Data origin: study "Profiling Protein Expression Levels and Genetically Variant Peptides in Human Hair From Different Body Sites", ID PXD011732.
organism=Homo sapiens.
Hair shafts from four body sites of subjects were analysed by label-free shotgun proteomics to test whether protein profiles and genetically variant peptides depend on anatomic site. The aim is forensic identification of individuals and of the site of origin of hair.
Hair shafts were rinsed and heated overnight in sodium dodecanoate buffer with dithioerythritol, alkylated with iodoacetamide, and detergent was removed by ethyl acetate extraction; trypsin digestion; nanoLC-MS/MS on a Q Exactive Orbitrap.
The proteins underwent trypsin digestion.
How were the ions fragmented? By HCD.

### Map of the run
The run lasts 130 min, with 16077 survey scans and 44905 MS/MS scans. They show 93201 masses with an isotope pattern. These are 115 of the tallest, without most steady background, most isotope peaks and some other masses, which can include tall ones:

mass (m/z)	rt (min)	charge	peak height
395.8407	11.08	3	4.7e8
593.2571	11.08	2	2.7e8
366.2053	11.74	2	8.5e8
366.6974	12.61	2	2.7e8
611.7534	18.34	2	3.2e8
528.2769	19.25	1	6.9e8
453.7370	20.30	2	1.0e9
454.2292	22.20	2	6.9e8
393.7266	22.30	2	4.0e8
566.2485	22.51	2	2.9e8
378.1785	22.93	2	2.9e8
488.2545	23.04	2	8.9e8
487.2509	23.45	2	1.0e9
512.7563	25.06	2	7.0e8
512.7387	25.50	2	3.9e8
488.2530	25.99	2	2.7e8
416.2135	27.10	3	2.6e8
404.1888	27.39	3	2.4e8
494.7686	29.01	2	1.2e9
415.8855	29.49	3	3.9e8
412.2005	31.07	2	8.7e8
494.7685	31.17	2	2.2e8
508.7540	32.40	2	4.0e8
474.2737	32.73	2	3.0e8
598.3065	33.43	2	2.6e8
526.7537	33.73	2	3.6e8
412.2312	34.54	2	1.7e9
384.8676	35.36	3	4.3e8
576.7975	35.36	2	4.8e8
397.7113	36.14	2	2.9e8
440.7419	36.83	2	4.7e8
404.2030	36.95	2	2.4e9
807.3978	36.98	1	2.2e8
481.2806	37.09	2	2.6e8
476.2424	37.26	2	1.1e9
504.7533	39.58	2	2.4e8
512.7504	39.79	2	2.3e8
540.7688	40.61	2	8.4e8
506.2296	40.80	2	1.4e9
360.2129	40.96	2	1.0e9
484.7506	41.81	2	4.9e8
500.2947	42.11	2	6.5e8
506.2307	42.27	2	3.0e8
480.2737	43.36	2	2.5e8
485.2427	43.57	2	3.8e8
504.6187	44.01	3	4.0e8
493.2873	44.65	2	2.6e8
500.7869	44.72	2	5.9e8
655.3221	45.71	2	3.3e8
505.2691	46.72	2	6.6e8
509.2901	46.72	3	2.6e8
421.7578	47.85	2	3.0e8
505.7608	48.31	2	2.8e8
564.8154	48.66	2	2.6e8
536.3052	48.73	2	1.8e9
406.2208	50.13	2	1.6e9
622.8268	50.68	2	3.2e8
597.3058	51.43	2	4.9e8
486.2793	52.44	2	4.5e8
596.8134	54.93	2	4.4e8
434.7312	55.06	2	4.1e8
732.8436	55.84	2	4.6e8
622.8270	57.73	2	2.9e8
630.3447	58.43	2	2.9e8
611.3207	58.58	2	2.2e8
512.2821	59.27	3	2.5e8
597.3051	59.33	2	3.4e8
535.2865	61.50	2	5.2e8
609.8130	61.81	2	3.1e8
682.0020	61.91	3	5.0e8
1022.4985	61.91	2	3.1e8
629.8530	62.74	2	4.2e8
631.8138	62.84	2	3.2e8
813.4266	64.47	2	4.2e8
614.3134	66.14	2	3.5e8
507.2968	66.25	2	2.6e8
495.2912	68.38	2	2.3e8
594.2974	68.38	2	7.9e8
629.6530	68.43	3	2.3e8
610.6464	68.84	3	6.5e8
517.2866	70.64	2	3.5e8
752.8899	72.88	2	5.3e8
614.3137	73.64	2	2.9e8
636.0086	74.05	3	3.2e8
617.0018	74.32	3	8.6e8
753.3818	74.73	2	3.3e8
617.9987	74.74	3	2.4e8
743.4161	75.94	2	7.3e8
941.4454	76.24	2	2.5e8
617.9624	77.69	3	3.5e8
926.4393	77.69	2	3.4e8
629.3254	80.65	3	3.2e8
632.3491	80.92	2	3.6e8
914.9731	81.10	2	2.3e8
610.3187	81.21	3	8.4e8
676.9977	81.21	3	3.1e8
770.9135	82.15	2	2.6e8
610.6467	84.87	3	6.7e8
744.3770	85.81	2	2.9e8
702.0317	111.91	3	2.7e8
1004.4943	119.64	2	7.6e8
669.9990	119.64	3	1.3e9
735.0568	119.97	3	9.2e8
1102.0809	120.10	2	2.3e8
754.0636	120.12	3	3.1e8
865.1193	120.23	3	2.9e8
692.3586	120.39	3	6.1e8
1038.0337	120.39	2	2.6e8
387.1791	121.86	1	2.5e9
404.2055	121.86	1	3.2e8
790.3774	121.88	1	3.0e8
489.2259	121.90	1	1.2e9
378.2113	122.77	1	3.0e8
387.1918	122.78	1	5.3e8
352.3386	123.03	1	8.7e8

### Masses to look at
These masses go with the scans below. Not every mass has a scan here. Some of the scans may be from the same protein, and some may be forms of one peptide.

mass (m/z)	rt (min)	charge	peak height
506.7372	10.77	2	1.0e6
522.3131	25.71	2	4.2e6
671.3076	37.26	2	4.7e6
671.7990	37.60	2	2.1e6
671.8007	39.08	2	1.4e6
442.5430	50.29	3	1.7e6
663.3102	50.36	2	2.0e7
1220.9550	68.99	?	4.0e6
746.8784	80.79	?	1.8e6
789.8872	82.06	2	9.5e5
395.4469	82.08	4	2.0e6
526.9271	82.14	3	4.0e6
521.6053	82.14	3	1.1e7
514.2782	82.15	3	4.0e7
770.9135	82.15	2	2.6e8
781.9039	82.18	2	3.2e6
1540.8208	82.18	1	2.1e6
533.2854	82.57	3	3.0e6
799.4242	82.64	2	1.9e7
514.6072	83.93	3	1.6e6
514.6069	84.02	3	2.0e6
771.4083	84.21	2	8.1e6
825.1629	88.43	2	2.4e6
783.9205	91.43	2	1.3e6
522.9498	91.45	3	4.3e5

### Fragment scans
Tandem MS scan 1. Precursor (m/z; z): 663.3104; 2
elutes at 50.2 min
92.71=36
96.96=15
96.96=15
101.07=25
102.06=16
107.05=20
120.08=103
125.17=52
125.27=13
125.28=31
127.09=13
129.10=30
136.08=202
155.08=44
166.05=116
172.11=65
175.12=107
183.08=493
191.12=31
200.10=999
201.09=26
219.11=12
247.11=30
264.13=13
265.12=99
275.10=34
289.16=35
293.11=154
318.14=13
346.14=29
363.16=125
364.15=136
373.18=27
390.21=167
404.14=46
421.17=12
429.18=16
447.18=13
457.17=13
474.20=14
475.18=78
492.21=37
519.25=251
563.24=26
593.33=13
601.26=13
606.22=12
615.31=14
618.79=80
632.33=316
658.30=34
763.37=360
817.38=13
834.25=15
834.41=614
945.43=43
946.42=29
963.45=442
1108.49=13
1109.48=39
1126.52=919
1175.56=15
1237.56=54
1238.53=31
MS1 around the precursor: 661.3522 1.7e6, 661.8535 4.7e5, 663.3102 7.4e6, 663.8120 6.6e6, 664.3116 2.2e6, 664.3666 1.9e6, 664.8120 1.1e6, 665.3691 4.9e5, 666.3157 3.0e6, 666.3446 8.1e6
Leading candidate: AQYEAMLETNR
Confidence: 0.99
Source protein: Keratin, type I cuticular Ha8 (KRT38, O76015) (or a close relative)
Peaks accounted for:
immonium Q	101.07
immonium E	102.06
immonium Y	136.08
a2	172.11
y1	175.12
b2-NH3	183.08
b2	200.10
EA internal	201.09
YE-CO internal	265.12
YE-H2O internal	275.10
y2	289.16
YE internal	293.11
b3-NH3	346.14
b3	363.16
YEA internal	364.15
y3-NH3	373.18
y3	390.21
QYE internal	421.17
b4-H2O	474.20
b4-NH3	475.18
b4	492.21
y4	519.25
b5	563.24
y5-NH3	615.31
y10-H2O(2+)	618.79
y5	632.33
y6	763.37
y7-NH3	817.38
y7	834.41
y8-NH3	946.42
y8	963.45
y9-NH3	1109.48
y9	1126.52

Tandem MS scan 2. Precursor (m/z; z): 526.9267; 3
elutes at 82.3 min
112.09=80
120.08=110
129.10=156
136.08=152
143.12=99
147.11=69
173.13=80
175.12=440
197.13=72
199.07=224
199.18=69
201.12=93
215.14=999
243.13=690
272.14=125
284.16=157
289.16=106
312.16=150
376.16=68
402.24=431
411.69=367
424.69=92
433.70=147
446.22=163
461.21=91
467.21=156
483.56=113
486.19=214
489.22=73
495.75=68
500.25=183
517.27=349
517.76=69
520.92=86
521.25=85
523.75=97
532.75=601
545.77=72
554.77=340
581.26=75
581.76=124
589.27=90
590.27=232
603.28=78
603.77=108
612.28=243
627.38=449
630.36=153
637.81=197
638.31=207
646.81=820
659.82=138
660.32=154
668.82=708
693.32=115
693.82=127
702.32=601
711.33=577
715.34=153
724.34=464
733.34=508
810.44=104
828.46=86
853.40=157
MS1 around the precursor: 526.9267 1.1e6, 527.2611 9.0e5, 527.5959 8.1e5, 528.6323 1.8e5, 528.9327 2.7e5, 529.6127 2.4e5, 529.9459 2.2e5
Leading candidate: IELDIEPTIDLNR plus a calcium ion in place of two protons (+37.947 Da), site not determined
Confidence: 0.90
Source protein: Keratin, type I cuticular Ha8 (KRT38, O76015) (or a close relative)
Peaks accounted for:
immonium R-NH3	112.09
y1	175.12
a2	215.14
b2	243.13
y2-NH3	272.14
y2	289.16
y3	402.24
y11(3+)	446.22
y8-H2O(2+)	489.22
y4-NH3	500.25
y4	517.27
prec-H2O(3+)	520.92
prec-NH3(3+)	521.25
y9-H2O(2+)	545.77
y9(2+)	554.77
y10-H2O(2+)	603.28
y10-NH3(2+)	603.77
y10(2+)	612.28
y5	630.36
y11-H2O(2+)	659.82
y11-H2O(2+) iso1	660.32
y11(2+)	668.82
y12-H2O(2+)	724.34
y12(2+)	733.34
y7-H2O	810.44
y7	828.46

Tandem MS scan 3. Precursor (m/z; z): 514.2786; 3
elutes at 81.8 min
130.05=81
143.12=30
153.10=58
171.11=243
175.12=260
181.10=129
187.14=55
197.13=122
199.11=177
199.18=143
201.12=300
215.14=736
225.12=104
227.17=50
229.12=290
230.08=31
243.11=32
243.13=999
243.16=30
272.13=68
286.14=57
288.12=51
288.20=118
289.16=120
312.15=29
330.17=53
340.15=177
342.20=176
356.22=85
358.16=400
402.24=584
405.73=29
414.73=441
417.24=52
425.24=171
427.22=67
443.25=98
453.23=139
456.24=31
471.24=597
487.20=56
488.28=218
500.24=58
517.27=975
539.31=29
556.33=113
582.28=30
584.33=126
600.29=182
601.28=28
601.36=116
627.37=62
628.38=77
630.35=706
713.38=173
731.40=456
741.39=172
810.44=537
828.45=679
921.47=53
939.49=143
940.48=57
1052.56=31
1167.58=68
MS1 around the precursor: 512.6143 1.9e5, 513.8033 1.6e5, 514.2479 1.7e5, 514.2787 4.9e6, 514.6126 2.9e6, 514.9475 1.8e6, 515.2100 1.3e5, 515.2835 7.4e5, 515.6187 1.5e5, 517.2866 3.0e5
Relative to scan 2, the neutral mass is about 37.94 Da lighter. The peaks in common include that scan's b2, y1, y2, y3, y4, y5 and y7.
Leading candidate: IELDIEPTIDLNR
Confidence: 0.99
Source protein: Keratin, type I cuticular Ha8 (KRT38, O76015) (or a close relative)
Peaks accounted for:
PT-CO internal	171.11
y1	175.12
PT-H2O internal	181.10
PT internal	199.11
LD-CO internal	201.12
a2	215.14
b2-H2O	225.12
LD internal	229.12
b2	243.13
y2-NH3	272.13
y2	289.16
TID-H2O internal	312.15
TID internal	330.17
ELD-H2O internal	340.15
LDI internal	342.20
b3	356.22
ELD internal	358.16
y3	402.24
y7-H2O(2+)	405.73
y7(2+)	414.73
PTID internal	427.22
a4	443.25
b4-H2O	453.23
IDLN internal	456.24
b4	471.24
y4-NH3	500.24
y4	517.27
a5	556.33
b5	584.33
y5	630.35
b6	713.38
y6	731.40
y7-H2O	810.44
y7	828.45
y8-H2O	939.49
y8-NH3	940.48
y9-H2O	1052.56

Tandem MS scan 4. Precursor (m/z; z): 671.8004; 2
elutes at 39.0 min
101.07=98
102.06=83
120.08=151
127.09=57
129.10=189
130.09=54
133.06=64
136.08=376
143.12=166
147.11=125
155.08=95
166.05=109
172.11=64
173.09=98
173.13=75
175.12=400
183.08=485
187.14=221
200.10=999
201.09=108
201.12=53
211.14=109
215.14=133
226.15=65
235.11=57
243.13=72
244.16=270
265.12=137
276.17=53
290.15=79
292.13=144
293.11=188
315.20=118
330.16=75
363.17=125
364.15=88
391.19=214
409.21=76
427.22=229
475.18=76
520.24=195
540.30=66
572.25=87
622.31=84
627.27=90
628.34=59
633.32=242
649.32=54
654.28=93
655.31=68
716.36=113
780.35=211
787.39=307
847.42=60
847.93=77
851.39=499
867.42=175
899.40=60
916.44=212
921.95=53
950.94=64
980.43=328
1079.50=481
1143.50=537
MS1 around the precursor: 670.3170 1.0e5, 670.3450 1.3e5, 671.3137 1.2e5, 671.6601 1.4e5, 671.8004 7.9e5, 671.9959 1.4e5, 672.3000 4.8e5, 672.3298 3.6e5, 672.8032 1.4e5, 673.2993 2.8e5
Relative to scan 1, the neutral mass is about 16.98 Da heavier. The peaks in common include scan 1's b2, b3 and y1. Moved by the same mass: scan 1's y6 to 780.35, y7 to 851.39, y8 to 980.43, y9 to 1143.50.
Leading candidate: AQYEAM[Oxidation]LETN[Deamidated]R
Confidence: 0.99
Source protein: Keratin, type I cuticular Ha8 (KRT38, O76015) (or a close relative)
Peaks accounted for:
immonium Q	101.07
immonium E	102.06
immonium Y	136.08
a2	172.11
EA-CO internal	173.09
y1	175.12
b2-NH3	183.08
b2	200.10
EA internal	201.09
LE-CO internal	215.14
LE internal	243.13
YE-CO internal	265.12
y2	290.15
QY internal	292.13
YE internal	293.11
b3	363.17
YEA internal	364.15
y3	391.19
b4-NH3	475.18
y4	520.24
y9(2+)	572.25
y10-H2O(2+)	627.27
y5	633.32
y6-CH4SO	716.36
y6	780.35
y7-CH4SO	787.39
y7	851.39
y8-CH4SO	916.44
y8	980.43
y9-CH4SO	1079.50
y9	1143.50

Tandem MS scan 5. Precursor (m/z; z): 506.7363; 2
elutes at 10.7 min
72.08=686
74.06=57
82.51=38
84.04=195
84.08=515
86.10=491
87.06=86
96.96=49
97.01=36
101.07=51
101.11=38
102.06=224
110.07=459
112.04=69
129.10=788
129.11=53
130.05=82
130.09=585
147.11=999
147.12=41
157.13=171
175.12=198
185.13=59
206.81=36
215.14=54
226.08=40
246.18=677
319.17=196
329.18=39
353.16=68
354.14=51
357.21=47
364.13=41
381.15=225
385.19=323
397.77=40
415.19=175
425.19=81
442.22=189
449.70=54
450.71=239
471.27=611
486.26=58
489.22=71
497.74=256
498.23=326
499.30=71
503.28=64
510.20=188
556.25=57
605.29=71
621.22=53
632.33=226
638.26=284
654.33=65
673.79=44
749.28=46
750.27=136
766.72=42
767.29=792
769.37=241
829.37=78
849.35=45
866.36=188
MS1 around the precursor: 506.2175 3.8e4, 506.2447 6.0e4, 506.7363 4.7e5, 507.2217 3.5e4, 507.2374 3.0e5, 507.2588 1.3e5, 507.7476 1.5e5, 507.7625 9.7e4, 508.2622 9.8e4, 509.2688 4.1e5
Leading candidate: [Acetyl]-SNHEQEVK
Confidence: 0.90
Source protein: Keratin, type I cuticular Ha8 (KRT38, O76015) (or a close relative)
Peaks accounted for:
immonium V	72.08
immonium E-H2O	84.04
immonium K-NH3	84.08
immonium N	87.06
immonium Q	101.07
immonium K	101.11
a1	102.06
immonium H	110.07
y1-H2O	129.10
b1	130.05
y1-NH3	130.09
y1	147.11
b2-H2O	226.08
y2	246.18
a3	353.16
y3-H2O	357.21
b3-NH3	364.13
b3	381.15
y6(2+)	385.19
y7(2+)	442.22
y4-NH3	486.26
prec-H2O(2+)	497.74
prec-NH3(2+)	498.23
y4	503.28
b4	510.20
b5-NH3	621.22
y5	632.33
b5	638.26
b6-H2O	749.28
b6-NH3	750.27
b6	767.29
y6	769.37
b7	866.36

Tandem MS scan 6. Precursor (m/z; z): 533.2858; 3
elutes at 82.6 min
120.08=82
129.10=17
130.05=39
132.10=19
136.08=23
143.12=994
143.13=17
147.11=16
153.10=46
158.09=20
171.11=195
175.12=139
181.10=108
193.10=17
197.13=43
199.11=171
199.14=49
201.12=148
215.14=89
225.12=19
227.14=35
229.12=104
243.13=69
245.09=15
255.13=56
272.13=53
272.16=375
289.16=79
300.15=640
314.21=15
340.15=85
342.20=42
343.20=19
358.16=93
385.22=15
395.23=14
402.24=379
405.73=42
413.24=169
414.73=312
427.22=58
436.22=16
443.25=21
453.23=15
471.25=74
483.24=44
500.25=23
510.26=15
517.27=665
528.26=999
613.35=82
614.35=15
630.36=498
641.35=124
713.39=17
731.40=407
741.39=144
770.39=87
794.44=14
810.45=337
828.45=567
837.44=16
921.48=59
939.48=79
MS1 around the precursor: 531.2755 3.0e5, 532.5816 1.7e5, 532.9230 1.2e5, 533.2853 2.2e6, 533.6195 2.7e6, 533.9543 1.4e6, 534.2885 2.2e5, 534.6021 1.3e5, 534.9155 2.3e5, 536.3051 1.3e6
Relative to scan 3, the neutral mass is about 57.02 Da heavier. Recurring here: scan 3's y1, y2, y3, y4, y5, y6, y7 and y7(2+). Shifted by that mass: that scan's b2 to 300.15, b3 to 413.24, b4 to 528.26, b5 to 641.35, b6 to 770.39.
Leading candidate: [Carbamidomethyl]-IELDIEPTIDLNR
Confidence: 0.90
Source protein: Keratin, type I cuticular Ha8 (KRT38, O76015) (or a close relative)
Peaks accounted for:
a1	143.12
y1-NH3	158.09
b1	171.11
y1	175.12
PT-H2O internal	181.10
TI-H2O internal	197.13
PT internal	199.11
LD-CO internal	201.12
TI internal	215.14
EL-H2O internal	225.12
LD internal	229.12
EL internal	243.13
y2-NH3	272.13
a2	272.16
y2	289.16
b2	300.15
ELD-H2O internal	340.15
LDI internal	342.20
ELD internal	358.16
y3-NH3	385.22
b3-H2O	395.23
y3	402.24
y7-H2O(2+)	405.73
b3	413.24
y7(2+)	414.73
PTID internal	427.22
TIDL internal	443.25
ELDI internal	471.25
b4-H2O	510.26
y4	517.27
b4	528.26
a5	613.35
y5	630.36
b5	641.35
y6-H2O	713.39
y6	731.40
b6	770.39
y7-H2O	810.45
y7	828.45
y8-H2O	939.48

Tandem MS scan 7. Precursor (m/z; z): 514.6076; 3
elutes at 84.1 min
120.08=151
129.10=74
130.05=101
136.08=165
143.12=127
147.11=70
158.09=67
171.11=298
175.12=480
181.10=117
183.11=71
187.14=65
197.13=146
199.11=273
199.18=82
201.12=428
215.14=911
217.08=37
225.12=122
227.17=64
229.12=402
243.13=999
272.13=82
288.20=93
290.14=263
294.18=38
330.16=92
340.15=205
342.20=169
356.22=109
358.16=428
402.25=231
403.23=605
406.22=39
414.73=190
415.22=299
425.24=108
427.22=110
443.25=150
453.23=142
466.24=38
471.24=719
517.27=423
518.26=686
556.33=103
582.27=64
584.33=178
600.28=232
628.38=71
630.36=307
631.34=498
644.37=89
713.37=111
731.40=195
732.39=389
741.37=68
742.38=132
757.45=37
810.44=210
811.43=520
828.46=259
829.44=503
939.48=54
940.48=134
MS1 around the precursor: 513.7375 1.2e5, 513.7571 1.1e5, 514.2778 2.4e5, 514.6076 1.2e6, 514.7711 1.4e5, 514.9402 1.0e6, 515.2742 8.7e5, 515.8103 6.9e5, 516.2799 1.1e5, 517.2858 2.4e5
Compared with scan 3, this peptide measures about 0.99 Da heavier. Shared peaks include that scan's b2, b3, b4, b5, b6 and y1. Shifted by that mass: that scan's y2 to 290.14, y3 to 403.23, y4 to 518.26, y5 to 631.34, y6 to 732.39.
Leading candidate: IELDIEPTIDLN[Deamidated]R
Confidence: 0.98
Source protein: Keratin, type I cuticular Ha8 (KRT38, O76015) (or a close relative)
Peaks accounted for:
y1-NH3	158.09
PT-CO internal	171.11
y1	175.12
PT-H2O internal	181.10
PT internal	199.11
LD-CO internal	201.12
a2	215.14
b2-H2O	225.12
LD internal	229.12
b2	243.13
y2-H2O	272.13
y2	290.14
TID internal	330.16
ELD-H2O internal	340.15
LDI internal	342.20
b3	356.22
ELD internal	358.16
y3	403.23
y7-H2O(2+)	406.22
y7(2+)	415.22
PTID internal	427.22
a4	443.25
b4-H2O	453.23
b4	471.24
y4	518.26
a5	556.33
b5	584.33
y5	631.34
b6	713.37
y6	732.39
y7-H2O	811.43
y7	829.44
y8-H2O	940.48

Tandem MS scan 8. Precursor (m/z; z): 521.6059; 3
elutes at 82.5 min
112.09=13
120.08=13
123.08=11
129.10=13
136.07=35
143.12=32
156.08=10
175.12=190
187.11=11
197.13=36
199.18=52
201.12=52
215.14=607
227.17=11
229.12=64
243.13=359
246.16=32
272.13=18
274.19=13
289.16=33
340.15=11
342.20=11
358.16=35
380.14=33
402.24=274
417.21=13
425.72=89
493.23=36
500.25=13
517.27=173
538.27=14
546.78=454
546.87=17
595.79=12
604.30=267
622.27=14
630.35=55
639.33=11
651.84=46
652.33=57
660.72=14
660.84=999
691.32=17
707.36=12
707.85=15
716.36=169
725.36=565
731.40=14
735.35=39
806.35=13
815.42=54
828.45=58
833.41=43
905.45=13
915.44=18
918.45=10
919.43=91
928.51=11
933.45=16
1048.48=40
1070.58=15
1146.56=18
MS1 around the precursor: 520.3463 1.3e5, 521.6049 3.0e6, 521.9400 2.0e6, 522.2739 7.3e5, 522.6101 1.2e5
Against scan 3, this peptide measures about 21.98 Da heavier. Recurring here: that scan's b2, y1, y2, y3, y4, y5, y6 and y7. Moved by the same mass: scan 3's b4 to 493.23, b6 to 735.35.
Leading candidate: IELDIEPTIDLNR, carrying a sodium ion in place of a proton (+21.982 Da) at an undetermined site
Confidence: 0.90
Source protein: Keratin, type I cuticular Ha8 (KRT38, O76015) (or a close relative)
Peaks accounted for:
immonium R-NH3	112.09
y1	175.12
ID-CO internal	201.12
a2	215.14
ID internal	229.12
b2	243.13
y2-NH3	272.13
y2	289.16
IDL internal	342.20
ELD[Cation:Na] internal	380.14
y3	402.24
b4	493.23
y4-NH3	500.25
y4	517.27
y10-NH3(2+)	595.79
y10(2+)	604.30
y5	630.35
y11-H2O(2+)	651.84
y11-NH3(2+)	652.33
y11(2+)	660.84
a6	707.36
y12-H2O(2+)	716.36
y12(2+)	725.36
y6	731.40
b6	735.35
y7	828.45
b8-H2O	915.44
b8	933.45
y9	1070.58

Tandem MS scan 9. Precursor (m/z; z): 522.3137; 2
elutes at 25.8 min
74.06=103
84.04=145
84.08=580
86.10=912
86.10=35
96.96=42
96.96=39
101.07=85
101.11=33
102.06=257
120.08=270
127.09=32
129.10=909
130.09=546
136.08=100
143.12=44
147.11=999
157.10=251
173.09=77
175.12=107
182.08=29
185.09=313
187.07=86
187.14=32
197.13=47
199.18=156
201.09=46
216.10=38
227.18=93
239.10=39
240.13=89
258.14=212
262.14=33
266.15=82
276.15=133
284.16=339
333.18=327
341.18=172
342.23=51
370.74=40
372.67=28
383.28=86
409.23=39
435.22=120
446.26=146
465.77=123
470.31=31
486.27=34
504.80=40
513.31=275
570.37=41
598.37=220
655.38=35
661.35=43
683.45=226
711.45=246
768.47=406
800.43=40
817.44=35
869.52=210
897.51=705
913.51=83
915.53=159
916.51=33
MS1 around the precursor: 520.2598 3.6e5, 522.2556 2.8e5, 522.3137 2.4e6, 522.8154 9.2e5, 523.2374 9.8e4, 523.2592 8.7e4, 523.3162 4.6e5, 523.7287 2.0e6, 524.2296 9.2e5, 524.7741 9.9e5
Leading candidate: ILRSQLGEK
Confidence: 0.99
Source protein: Keratin, type I cuticular Ha8 (KRT38, O76015) (or a close relative)
Peaks accounted for:
immonium E-H2O	84.04
immonium K-NH3	84.08
immonium L/I	86.10
immonium Q	101.07
immonium K	101.11
immonium E	102.06
y1-H2O	129.10
y1-NH3	130.09
y1	147.11
GE internal	187.07
a2	199.18
SQ internal	216.10
b2	227.18
y2-H2O	258.14
y2	276.15
y3	333.18
b3	383.28
y7(2+)	409.23
y4	446.26
y8(2+)	465.77
b4	470.31
prec-H2O(2+)	513.31
a5	570.37
b5	598.37
y6	661.35
a6	683.45
b6	711.45
b7	768.47
y7-NH3	800.43
y7	817.44
a8	869.52
b8	897.51
y8-NH3	913.51

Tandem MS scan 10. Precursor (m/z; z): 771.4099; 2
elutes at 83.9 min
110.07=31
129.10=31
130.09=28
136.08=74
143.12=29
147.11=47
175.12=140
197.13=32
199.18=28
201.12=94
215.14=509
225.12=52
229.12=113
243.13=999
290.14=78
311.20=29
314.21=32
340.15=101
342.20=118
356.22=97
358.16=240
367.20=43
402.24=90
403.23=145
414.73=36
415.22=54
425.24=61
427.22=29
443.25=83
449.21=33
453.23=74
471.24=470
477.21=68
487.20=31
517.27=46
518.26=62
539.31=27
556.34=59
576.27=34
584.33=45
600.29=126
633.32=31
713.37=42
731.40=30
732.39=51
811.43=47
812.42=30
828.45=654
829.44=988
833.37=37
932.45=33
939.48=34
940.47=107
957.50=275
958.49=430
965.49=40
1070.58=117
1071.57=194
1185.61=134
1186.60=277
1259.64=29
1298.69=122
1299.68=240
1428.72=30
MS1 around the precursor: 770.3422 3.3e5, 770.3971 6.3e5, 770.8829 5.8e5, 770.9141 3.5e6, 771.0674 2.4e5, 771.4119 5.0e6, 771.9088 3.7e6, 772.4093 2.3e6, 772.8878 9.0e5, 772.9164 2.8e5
The same neutral mass as scan 7, in a different charge state and at about the same time. The peaks in common include that scan's b6, y1, y2, y3, y4, y6, y7 and y7(2+).
Leading candidate: IELDIEPTIDLN[Deamidated]R
Confidence: 0.90
Source protein: Keratin, type I cuticular Ha8 (KRT38, O76015) (or a close relative)
Peaks accounted for:
y1	175.12
LD-CO internal	201.12
a2	215.14
b2-H2O	225.12
LD internal	229.12
b2	243.13
y2	290.14
ELD-H2O internal	340.15
LDI internal	342.20
b3	356.22
ELD internal	358.16
y3	403.23
y7(2+)	415.22
PTID internal	427.22
a4	443.25
b4-H2O	453.23
b4	471.24
y4	518.26
a5	556.34
b5	584.33
b6	713.37
y6	732.39
y7-H2O	811.43
y7-NH3	812.42
y7	829.44
y8-H2O	940.47
y8	958.49
y9	1071.57
y10	1186.60
y11	1299.68
y12	1428.72

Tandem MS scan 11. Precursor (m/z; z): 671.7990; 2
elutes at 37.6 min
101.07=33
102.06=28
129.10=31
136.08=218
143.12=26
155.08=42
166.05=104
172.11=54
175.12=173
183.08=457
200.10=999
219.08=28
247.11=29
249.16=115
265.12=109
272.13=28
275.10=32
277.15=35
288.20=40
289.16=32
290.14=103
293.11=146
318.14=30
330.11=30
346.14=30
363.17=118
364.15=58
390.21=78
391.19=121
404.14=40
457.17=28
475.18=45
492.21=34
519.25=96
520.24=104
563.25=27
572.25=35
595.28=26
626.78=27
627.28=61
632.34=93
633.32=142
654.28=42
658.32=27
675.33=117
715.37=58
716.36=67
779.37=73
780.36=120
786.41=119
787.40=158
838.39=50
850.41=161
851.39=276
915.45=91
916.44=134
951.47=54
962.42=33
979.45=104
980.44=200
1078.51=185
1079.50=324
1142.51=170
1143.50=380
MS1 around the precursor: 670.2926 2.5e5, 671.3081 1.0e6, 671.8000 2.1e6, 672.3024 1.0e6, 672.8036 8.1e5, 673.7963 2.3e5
Same precursor as scan 4. Recurring here: scan 4's y3, y4, y5, y6, y7, y8, y9 and y9(2+).
Leading candidate: AQYEAM[Oxidation]LETN[Deamidated]R
Confidence: 0.90
Source protein: Keratin, type I cuticular Ha8 (KRT38, O76015) (or a close relative)
Peaks accounted for:
immonium Q	101.07
immonium E	102.06
immonium Y	136.08
a2	172.11
y1	175.12
b2-NH3	183.08
b2	200.10
AM[Oxidation] internal	219.08
YE-CO internal	265.12
y2-H2O	272.13
YE-H2O internal	275.10
y2	290.14
YE internal	293.11
b3-NH3	346.14
b3	363.17
y3	391.19
b4-NH3	475.18
b4	492.21
y4	520.24
b5	563.25
y9(2+)	572.25
y10-H2O(2+)	627.28
y5	633.32
y6-CH4SO	716.36
y6	780.36
y7-CH4SO	787.40
y7	851.39
y8-CH4SO	916.44
y8-H2O	962.42
y8	980.44
y9-CH4SO	1079.50
y9	1143.50

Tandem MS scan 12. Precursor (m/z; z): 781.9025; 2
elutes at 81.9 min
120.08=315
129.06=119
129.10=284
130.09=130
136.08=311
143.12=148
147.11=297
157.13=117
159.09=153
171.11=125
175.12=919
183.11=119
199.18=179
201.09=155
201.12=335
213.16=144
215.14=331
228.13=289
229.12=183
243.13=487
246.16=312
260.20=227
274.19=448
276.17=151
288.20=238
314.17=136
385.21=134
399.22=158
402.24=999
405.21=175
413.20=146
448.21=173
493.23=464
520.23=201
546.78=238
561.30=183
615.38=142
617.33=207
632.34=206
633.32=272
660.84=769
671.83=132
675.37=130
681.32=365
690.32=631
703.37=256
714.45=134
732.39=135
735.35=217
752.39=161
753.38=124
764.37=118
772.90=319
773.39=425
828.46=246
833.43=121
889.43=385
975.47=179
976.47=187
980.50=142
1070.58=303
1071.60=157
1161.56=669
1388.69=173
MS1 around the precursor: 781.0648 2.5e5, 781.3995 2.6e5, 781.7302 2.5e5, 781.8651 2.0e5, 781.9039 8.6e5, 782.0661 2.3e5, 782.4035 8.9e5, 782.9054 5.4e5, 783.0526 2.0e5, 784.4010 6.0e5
Same neutral mass and time as scan 8, whose b2, b4, b6, y3, y7, y9 and y11(2+) are here too. So this is probably the same peptide, although on its own this scan gives no match.
Leading candidate: unidentified

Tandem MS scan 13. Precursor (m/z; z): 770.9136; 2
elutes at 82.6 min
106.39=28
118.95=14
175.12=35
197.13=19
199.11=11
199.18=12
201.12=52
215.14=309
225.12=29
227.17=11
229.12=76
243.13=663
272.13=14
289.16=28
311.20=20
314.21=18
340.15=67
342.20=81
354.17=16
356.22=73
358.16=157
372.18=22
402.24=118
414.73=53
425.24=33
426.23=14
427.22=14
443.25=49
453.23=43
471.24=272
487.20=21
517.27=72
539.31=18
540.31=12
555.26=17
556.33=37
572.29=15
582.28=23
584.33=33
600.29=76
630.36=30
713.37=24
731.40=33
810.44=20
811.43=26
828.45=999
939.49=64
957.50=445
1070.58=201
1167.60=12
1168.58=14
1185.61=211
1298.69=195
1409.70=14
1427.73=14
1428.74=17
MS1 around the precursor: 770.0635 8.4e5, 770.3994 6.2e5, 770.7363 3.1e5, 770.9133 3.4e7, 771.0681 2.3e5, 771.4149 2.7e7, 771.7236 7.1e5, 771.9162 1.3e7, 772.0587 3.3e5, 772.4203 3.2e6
The same neutral mass as scan 3, at another charge. Shared peaks include scan 3's y1, y2, y3, y4, y5, y6, y7 and y7(2+).
Leading candidate: IELDIEPTIDLNR
Confidence: 0.99
Source protein: Keratin, type I cuticular Ha8 (KRT38, O76015) (or a close relative)
Peaks accounted for:
y1	175.12
PT internal	199.11
LD-CO internal	201.12
a2	215.14
b2-H2O	225.12
LD internal	229.12
b2	243.13
y2-NH3	272.13
y2	289.16
ELD-H2O internal	340.15
LDI internal	342.20
b3	356.22
ELD internal	358.16
y3	402.24
y7(2+)	414.73
PTID internal	427.22
a4	443.25
b4-H2O	453.23
b4	471.24
y4	517.27
a5	556.33
b5	584.33
y5	630.36
b6	713.37
y6	731.40
y7-NH3	811.43
y7	828.45
y8-H2O	939.49
y8	957.50
y9	1070.58
y10-H2O	1167.60
y10-NH3	1168.58
y10	1185.61
y11	1298.69
y12	1427.73
y12 iso1	1428.74

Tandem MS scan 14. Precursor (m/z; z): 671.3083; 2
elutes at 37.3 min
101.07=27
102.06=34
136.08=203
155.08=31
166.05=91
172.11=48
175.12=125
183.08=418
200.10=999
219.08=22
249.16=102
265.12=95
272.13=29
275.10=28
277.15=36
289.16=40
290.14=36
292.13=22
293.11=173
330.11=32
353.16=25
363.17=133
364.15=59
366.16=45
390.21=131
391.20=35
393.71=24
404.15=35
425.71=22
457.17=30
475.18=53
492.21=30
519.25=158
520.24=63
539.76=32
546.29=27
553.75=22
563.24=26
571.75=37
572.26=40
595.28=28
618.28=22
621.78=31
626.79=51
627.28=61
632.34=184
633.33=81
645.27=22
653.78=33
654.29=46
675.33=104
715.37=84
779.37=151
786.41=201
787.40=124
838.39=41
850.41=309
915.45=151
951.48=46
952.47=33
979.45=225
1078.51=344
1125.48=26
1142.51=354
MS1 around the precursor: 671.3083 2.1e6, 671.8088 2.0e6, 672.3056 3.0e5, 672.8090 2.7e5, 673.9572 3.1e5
Compared with scan 11, the neutral mass is about 0.98 Da lighter. Recurring here: scan 11's b2, b3, b4, b5 and y1. Shifted by that mass: scan 11's y2 to 289.16, y3 to 390.21, y4 to 519.25, y5 to 632.34, y6 to 779.37.
Leading candidate: AQYEAM[Oxidation]LETNR
Confidence: 0.99
Source protein: Keratin, type I cuticular Ha8 (KRT38, O76015) (or a close relative)
Peaks accounted for:
immonium Q	101.07
immonium E	102.06
immonium Y	136.08
a2	172.11
y1	175.12
b2-NH3	183.08
b2	200.10
AM[Oxidation] internal	219.08
YE-CO internal	265.12
y2-NH3	272.13
YE-H2O internal	275.10
y2	289.16
QY internal	292.13
YE internal	293.11
b3	363.17
YEA internal	364.15
y3	390.21
y7-CH4SO(2+)	393.71
y7(2+)	425.71
b4-NH3	475.18
b4	492.21
y4	519.25
y9-CH4SO(2+)	539.76
b5	563.24
y9(2+)	571.75
y9(2+) iso1	572.26
y10-H2O(2+)	626.79
y10-NH3(2+)	627.28
y5	632.34
y6-CH4SO	715.37
y6	779.37
y7-CH4SO	786.41
y7	850.41
y8-CH4SO	915.45
y8	979.45
y9-CH4SO	1078.51
y9-NH3	1125.48
y9	1142.51

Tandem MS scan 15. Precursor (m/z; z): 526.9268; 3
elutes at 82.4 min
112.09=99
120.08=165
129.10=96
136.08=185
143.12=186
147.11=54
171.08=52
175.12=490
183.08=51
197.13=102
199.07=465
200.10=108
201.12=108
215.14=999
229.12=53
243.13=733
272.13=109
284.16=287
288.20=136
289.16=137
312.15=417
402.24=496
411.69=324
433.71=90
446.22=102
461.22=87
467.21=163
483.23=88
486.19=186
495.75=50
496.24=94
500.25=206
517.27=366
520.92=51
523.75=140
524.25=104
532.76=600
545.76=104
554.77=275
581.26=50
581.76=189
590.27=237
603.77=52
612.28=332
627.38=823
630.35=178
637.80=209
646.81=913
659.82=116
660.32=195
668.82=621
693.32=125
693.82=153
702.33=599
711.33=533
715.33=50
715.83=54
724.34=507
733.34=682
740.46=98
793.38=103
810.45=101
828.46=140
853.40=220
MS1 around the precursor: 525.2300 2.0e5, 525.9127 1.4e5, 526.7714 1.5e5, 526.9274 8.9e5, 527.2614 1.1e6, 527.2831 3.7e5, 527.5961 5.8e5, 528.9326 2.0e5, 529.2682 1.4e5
The same precursor as scan 2 and at about the same time. Recurring here: that scan's y4, y5, y7, y9(2+), y10(2+), y11(2+), y11(3+) and y12(2+).
Leading candidate: IELDIEPTIDLNR + a calcium ion in place of two protons (+37.947 Da) (site open)
Confidence: 0.90
Source protein: Keratin, type I cuticular Ha8 (KRT38, O76015) (or a close relative)
Peaks accounted for:
immonium R-NH3	112.09
y1	175.12
LD-CO internal	201.12
a2	215.14
LD internal	229.12
b2	243.13
y2-NH3	272.13
y2	289.16
y3	402.24
y11(3+)	446.22
y4-NH3	500.25
y4	517.27
prec-H2O(3+)	520.92
y9-H2O(2+)	545.76
y9(2+)	554.77
y10-NH3(2+)	603.77
y10(2+)	612.28
y5	630.35
y11-H2O(2+)	659.82
y11(2+)	668.82
y12-H2O(2+)	724.34
y12(2+)	733.34
y7-H2O	810.45
y7	828.46

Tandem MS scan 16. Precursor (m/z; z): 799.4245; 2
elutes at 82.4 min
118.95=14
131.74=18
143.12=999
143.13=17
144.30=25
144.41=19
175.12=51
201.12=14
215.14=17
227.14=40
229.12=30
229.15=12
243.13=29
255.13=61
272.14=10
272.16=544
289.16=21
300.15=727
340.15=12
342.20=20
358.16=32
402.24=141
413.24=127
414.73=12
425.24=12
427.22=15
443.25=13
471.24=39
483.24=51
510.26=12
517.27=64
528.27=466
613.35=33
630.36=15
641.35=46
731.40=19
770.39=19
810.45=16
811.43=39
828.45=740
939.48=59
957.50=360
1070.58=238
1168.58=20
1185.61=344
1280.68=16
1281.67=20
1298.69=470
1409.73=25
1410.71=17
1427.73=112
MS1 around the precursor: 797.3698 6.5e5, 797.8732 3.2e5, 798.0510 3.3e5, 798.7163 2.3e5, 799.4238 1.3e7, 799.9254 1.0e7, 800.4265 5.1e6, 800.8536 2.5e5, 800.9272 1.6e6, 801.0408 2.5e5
Same neutral mass as scan 6, at another charge and at about the same time. Recurring here: scan 6's y1, y2, y3, y4, y5, y6, y7 and y7(2+).
Leading candidate: [Carbamidomethyl]-IELDIEPTIDLNR
Confidence: 0.85
Close rivals: other, 0.15
Source protein: Keratin, type I cuticular Ha8 (KRT38, O76015) (or a close relative)
Peaks accounted for:
a1	143.12
y1	175.12
LD-CO internal	201.12
TI internal	215.14
LD internal	229.12
EL internal	243.13
y2-NH3	272.14
a2	272.16
y2	289.16
b2	300.15
ELD-H2O internal	340.15
LDI internal	342.20
ELD internal	358.16
y3	402.24
b3	413.24
y7(2+)	414.73
PTID internal	427.22
TIDL internal	443.25
ELDI internal	471.24
b4-H2O	510.26
y4	517.27
b4	528.27
a5	613.35
y5	630.36
b5	641.35
y6	731.40
b6	770.39
y7-H2O	810.45
y7-NH3	811.43
y7	828.45
y8-H2O	939.48
y8	957.50
y9	1070.58
y10-NH3	1168.58
y10	1185.61
y11-H2O	1280.68
y11-NH3	1281.67
y11	1298.69
y12-H2O	1409.73
y12-NH3	1410.71
y12	1427.73

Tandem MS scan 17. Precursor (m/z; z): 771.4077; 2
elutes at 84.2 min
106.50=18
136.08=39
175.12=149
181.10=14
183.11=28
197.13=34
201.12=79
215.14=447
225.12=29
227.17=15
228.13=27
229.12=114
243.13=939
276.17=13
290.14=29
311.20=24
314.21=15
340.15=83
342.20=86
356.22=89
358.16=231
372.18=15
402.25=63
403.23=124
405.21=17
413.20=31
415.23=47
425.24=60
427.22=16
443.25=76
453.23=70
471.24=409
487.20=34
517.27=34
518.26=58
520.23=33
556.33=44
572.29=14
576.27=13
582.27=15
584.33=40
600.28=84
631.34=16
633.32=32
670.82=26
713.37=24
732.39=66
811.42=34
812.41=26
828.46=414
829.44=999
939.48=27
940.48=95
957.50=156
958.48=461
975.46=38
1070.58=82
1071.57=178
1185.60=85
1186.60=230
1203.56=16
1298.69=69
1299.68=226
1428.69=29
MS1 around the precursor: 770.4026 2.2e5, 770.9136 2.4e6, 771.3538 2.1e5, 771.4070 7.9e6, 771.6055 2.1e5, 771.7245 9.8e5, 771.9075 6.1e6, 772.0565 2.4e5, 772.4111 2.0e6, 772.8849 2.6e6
The same neutral mass as scan 7, in a different charge state and at about the same time. The peaks in common include scan 7's y1, y2, y3, y4, y5, y6, y7 and y7(2+).
Leading candidate: IELDIEPTIDLN[Deamidated]R
Confidence: 0.99
Source protein: Keratin, type I cuticular Ha8 (KRT38, O76015) (or a close relative)
Peaks accounted for:
y1	175.12
LD-CO internal	201.12
a2	215.14
b2-H2O	225.12
LD internal	229.12
b2	243.13
y2	290.14
ELD-H2O internal	340.15
LDI internal	342.20
b3	356.22
ELD internal	358.16
y3	403.23
y7(2+)	415.23
PTID internal	427.22
a4	443.25
b4-H2O	453.23
b4	471.24
y4	518.26
a5	556.33
b5	584.33
y5	631.34
b6	713.37
y6	732.39
y7-H2O	811.42
y7-NH3	812.41
y7	829.44
y8-H2O	940.48
y8	958.48
y9	1071.57
y10	1186.60
y11	1299.68

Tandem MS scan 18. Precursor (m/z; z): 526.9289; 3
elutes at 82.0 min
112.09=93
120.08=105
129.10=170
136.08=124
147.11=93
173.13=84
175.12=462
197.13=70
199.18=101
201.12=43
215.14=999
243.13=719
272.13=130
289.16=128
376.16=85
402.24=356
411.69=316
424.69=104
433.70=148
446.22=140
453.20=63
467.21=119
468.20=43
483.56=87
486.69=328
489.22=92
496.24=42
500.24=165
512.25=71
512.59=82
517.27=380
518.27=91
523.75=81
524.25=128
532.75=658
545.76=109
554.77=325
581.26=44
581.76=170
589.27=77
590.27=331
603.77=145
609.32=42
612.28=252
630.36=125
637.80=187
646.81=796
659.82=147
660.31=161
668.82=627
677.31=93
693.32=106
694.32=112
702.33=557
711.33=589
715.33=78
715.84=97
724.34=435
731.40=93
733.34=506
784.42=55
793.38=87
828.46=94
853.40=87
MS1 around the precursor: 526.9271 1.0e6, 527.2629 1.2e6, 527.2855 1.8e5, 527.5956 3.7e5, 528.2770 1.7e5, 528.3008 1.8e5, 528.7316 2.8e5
Against scan 16, this peptide measures about 19.07 Da lighter. Recurring here: that scan's y1, y2, y3, y4, y5, y6 and y7.
Leading candidate: IELDIEPTIDLNR with a potassium ion in place of a proton (+37.956 Da) (unlocalised)
Confidence: 0.90
Source protein: Keratin, type I cuticular Ha8 (KRT38, O76015) (or a close relative)
Peaks accounted for:
immonium R-NH3	112.09
y1	175.12
a2	215.14
b2	243.13
y2-NH3	272.13
y2	289.16
y3	402.24
y11(3+)	446.22
y8-H2O(2+)	489.22
y4-NH3	500.24
y4	517.27
y9-H2O(2+)	545.76
y9(2+)	554.77
y10-NH3(2+)	603.77
y10(2+)	612.28
y5	630.36
y11-H2O(2+)	659.82
y11-NH3(2+)	660.31
y11(2+)	668.82
y12-H2O(2+)	724.34
y6	731.40
y12(2+)	733.34
y7	828.46

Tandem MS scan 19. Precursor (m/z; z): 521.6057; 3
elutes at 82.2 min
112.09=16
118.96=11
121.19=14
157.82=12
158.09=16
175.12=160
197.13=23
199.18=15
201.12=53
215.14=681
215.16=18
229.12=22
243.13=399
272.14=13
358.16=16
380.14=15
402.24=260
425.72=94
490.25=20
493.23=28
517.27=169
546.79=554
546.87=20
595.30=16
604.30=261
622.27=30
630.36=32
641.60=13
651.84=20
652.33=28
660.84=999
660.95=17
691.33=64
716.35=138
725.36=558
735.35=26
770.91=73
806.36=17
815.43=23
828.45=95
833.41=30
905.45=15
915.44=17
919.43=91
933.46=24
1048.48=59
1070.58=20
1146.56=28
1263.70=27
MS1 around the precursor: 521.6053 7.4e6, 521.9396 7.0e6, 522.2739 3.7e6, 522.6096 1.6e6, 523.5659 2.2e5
The same precursor as scan 8 and at about the same time. A modification may sit on another residue here, which would move the fragments between the two sites. The peaks in common include that scan's y1, y3, y4, y5, y7, y10(2+), y11(2+) and y12(2+).
Leading candidate: IELDIEPTIDLNR with a sodium ion in place of a proton (+21.982 Da) (unlocalised)
Confidence: 0.90
Source protein: Keratin, type I cuticular Ha8 (KRT38, O76015) (or a close relative)
Peaks accounted for:
immonium R-NH3	112.09
y1-NH3	158.09
y1	175.12
LD-CO internal	201.12
a2	215.14
LD internal	229.12
b2	243.13
y2-NH3	272.14
ELD internal	358.16
DIE[Cation:Na] internal	380.14
y3	402.24
y8(2+)	490.25
LDIE[Cation:Na] internal	493.23
y4	517.27
y9(2+)	546.79
y10(2+)	604.30
y5	630.36
y11-H2O(2+)	651.84
y11(2+)	660.84
y12-H2O(2+)	716.35
y12(2+)	725.36
b6	735.35
y7	828.45
b8-H2O	915.44
b8	933.46

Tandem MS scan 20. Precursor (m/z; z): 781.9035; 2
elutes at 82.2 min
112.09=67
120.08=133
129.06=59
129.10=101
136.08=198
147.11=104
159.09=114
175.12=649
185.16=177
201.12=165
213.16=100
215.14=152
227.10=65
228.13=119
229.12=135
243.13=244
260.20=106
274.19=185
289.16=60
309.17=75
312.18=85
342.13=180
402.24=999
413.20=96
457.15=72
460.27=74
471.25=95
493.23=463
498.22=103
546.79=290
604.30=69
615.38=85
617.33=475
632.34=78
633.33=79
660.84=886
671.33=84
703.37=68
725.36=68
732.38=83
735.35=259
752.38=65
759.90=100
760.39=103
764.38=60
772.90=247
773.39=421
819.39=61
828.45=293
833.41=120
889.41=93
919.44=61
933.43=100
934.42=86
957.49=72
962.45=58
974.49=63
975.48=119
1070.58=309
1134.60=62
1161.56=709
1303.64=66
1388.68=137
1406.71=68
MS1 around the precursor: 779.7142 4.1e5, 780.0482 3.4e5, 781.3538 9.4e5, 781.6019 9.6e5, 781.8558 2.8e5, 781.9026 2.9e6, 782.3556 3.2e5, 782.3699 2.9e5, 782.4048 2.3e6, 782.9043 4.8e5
The same neutral mass as scan 19, in a different charge state and at about the same time. A modification may sit on another residue here, which would move the fragments between the two sites. Recurring here: scan 19's b2, b6, y1, y3, y7, y10(2+), y11(2+) and y12(2+).
Leading candidate: IELDIEPTIDLNR, carrying a sodium ion in place of a proton (+21.982 Da) at an undetermined site
Confidence: 0.90
Source protein: Keratin, type I cuticular Ha8 (KRT38, O76015) (or a close relative)
Peaks accounted for:
immonium R-NH3	112.09
y1	175.12
ID-CO internal	201.12
a2	215.14
EP internal	227.10
LN internal	228.13
ID internal	229.12
b2	243.13
y2	289.16
y3	402.24
b4	493.23
y10(2+)	604.30
y11(2+)	660.84
y12(2+)	725.36
b6	735.35
prec-H2O(2+)	772.90
prec-NH3(2+)	773.39
y7	828.45
y8	957.49
y9	1070.58
b10	1161.56
y11-NH3	1303.64
b12	1388.68

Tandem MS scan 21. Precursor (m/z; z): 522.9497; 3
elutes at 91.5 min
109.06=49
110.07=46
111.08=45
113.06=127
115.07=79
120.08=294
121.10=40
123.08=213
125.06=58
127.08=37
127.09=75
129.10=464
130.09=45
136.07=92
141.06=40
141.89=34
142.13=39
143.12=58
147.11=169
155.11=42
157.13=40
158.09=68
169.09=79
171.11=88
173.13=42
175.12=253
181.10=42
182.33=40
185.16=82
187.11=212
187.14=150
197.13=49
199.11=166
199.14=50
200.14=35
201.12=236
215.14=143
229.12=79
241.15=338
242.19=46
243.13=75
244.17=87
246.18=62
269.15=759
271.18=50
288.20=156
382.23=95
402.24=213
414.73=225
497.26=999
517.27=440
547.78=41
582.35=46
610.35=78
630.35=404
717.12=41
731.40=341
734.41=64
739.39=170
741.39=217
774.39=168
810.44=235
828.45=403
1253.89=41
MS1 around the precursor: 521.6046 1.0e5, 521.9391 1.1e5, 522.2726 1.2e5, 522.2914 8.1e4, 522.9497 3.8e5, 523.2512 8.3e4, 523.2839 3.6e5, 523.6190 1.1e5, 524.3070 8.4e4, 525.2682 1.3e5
Relative to scan 3, the neutral mass is about 26.01 Da heavier. Shared peaks include that scan's y1, y3, y4, y5, y6, y7 and y7(2+). Shifted by that mass: scan 3's b2 to 269.15, b3 to 382.23, b4 to 497.26, b5 to 610.35, b6 to 739.39.
Leading candidate: [Delta:H(2)C(2)]-IELDIEPTIDLNR
Confidence: 0.85
Close rivals: other, 0.15
Source protein: Keratin, type I cuticular Ha8 (KRT38, O76015) (or a close relative)
Peaks accounted for:
y1-NH3	158.09
PT-CO internal	171.11
y1	175.12
PT-H2O internal	181.10
TI-CO internal	187.14
TI-H2O internal	197.13
PT internal	199.11
LD-CO internal	201.12
TI internal	215.14
LD internal	229.12
a2	241.15
EL internal	243.13
b2	269.15
b3	382.23
y3	402.24
y7(2+)	414.73
b4	497.26
y4	517.27
b5	610.35
y5	630.35
y6	731.40
b6	739.39
y7-H2O	810.44
y7	828.45

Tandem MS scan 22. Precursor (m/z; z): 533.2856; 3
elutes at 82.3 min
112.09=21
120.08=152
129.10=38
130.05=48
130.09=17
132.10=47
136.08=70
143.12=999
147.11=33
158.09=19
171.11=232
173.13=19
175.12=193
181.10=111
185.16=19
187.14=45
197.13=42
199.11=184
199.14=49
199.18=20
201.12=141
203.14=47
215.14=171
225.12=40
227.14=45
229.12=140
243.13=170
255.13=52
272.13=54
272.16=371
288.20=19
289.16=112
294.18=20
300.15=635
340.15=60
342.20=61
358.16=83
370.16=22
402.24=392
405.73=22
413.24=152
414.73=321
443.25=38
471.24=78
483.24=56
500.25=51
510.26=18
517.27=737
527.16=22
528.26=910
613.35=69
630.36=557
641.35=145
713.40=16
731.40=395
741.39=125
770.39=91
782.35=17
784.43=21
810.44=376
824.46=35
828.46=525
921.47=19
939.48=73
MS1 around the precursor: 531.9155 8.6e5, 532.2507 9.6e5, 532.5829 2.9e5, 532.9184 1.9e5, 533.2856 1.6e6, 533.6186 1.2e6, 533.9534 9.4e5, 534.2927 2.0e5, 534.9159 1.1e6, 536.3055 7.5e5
The same neutral mass as scan 16, at another charge and at about the same time. The peaks in common include scan 16's y1, y2, y3, y4, y5, y6, y7 and y7(2+).
Leading candidate: [Carbamidomethyl]-IELDIEPTIDLNR
Confidence: 0.90
Source protein: Keratin, type I cuticular Ha8 (KRT38, O76015) (or a close relative)
Peaks accounted for:
immonium R-NH3	112.09
a1	143.12
y1-NH3	158.09
b1	171.11
y1	175.12
PT-H2O internal	181.10
TI-CO internal	187.14
TI-H2O internal	197.13
PT internal	199.11
LD-CO internal	201.12
TI internal	215.14
EL-H2O internal	225.12
LD internal	229.12
EL internal	243.13
y2-NH3	272.13
a2	272.16
y2	289.16
b2	300.15
ELD-H2O internal	340.15
LDI internal	342.20
ELD internal	358.16
y3	402.24
y7-H2O(2+)	405.73
b3	413.24
y7(2+)	414.73
TIDL internal	443.25
ELDI internal	471.24
y4-NH3	500.25
y4	517.27
b4	528.26
a5	613.35
y5	630.36
b5	641.35
y6	731.40
b6	770.39
y7-H2O	810.44
y7	828.46
y8-H2O	939.48

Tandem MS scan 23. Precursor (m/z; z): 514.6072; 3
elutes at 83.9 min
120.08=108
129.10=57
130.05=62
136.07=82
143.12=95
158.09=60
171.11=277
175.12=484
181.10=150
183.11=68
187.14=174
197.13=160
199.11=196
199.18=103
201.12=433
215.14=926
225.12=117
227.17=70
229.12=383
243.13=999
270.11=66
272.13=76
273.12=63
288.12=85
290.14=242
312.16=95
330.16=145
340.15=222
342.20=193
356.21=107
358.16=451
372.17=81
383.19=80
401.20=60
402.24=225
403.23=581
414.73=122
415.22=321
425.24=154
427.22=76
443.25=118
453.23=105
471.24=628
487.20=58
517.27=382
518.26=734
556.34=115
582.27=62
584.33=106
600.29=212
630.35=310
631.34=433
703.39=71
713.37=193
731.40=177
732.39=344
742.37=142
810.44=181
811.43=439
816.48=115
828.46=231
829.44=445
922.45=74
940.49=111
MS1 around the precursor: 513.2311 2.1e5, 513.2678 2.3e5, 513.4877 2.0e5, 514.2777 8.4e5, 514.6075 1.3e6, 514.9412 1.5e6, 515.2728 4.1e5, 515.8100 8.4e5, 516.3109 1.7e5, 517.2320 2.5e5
The same neutral mass as scan 17, in a different charge state and at about the same time. The peaks in common include that scan's y1, y2, y3, y4, y5, y6, y7 and y7(2+).
Leading candidate: IELDIEPTIDLN[Deamidated]R
Confidence: 0.99
Source protein: Keratin, type I cuticular Ha8 (KRT38, O76015) (or a close relative)
Peaks accounted for:
y1-NH3	158.09
PT-CO internal	171.11
y1	175.12
PT-H2O internal	181.10
PT internal	199.11
LD-CO internal	201.12
a2	215.14
b2-H2O	225.12
LD internal	229.12
b2	243.13
y2-H2O	272.13
y2-NH3	273.12
y2	290.14
TID-H2O internal	312.16
TID internal	330.16
ELD-H2O internal	340.15
LDI internal	342.20
b3	356.21
ELD internal	358.16
y3	403.23
y7(2+)	415.22
PTID internal	427.22
a4	443.25
b4-H2O	453.23
b4	471.24
y4	518.26
a5	556.34
b5	584.33
y5	631.34
b6	713.37
y6	732.39
y7-H2O	811.43
y7	829.44

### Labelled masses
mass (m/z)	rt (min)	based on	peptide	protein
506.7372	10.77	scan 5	[Acetyl]-SNHEQEVK	KRT38 (or a close relative)
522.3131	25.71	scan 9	ILRSQLGEK	KRT38 (or a close relative)
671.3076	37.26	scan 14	AQYEAM[Oxidation]LETNR	KRT38 (or a close relative)
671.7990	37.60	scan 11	AQYEAM[Oxidation]LETN[Deamidated]R	KRT38 (or a close relative)
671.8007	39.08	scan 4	AQYEAM[Oxidation]LETN[Deamidated]R	KRT38 (or a close relative)
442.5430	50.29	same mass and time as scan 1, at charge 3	AQYEAMLETNR	KRT38 (or a close relative)
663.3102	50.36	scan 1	AQYEAMLETNR	KRT38 (or a close relative)
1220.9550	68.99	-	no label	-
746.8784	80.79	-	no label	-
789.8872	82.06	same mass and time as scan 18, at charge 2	IELDIEPTIDLNR plus a potassium ion in place of a proton (+37.956 Da), site not determined	KRT38 (or a close relative)
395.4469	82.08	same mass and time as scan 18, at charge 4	IELDIEPTIDLNR and a potassium ion in place of a proton (+37.956 Da), position not fixed by the fragments	KRT38 (or a close relative)
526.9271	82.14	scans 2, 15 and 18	IELDIEPTIDLNR + a potassium ion in place of a proton (+37.956 Da) (site open)	KRT38 (or a close relative)
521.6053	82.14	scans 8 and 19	IELDIEPTIDLNR with a sodium ion in place of a proton (+21.982 Da) (unlocalised)	KRT38 (or a close relative)
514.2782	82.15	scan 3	IELDIEPTIDLNR	KRT38 (or a close relative)
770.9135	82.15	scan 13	IELDIEPTIDLNR	KRT38 (or a close relative)
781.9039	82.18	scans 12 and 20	IELDIEPTIDLNR plus a sodium ion in place of a proton (+21.982 Da), site not determined	KRT38 (or a close relative)
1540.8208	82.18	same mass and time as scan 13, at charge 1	IELDIEPTIDLNR	KRT38 (or a close relative)
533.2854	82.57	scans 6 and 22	[Carbamidomethyl]-IELDIEPTIDLNR	KRT38 (or a close relative)
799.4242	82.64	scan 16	[Carbamidomethyl]-IELDIEPTIDLNR	KRT38 (or a close relative)
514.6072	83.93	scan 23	IELDIEPTIDLN[Deamidated]R	KRT38 (or a close relative)
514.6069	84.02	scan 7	IELDIEPTIDLN[Deamidated]R	KRT38 (or a close relative)
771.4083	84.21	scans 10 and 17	IELDIEPTIDLN[Deamidated]R	KRT38 (or a close relative)
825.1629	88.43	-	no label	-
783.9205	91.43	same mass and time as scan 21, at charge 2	[Delta:H(2)C(2)]-IELDIEPTIDLNR	KRT38 (or a close relative)
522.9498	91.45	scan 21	[Delta:H(2)C(2)]-IELDIEPTIDLNR	KRT38 (or a close relative)

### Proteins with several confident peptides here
- Scans 1, 2, 3, 4, 5, 6, 7, 8, 9, 10, 11, 13, 14, 15, 16, 17, 18, 19, 20, 21, 22 and 23: 4 peptides of Keratin, type I cuticular Ha8 (KRT38, O76015). These scans cover residues 240-256, 259-271 and 278-288 of its 456 residues. 3 of the peptides could also come from a close relative.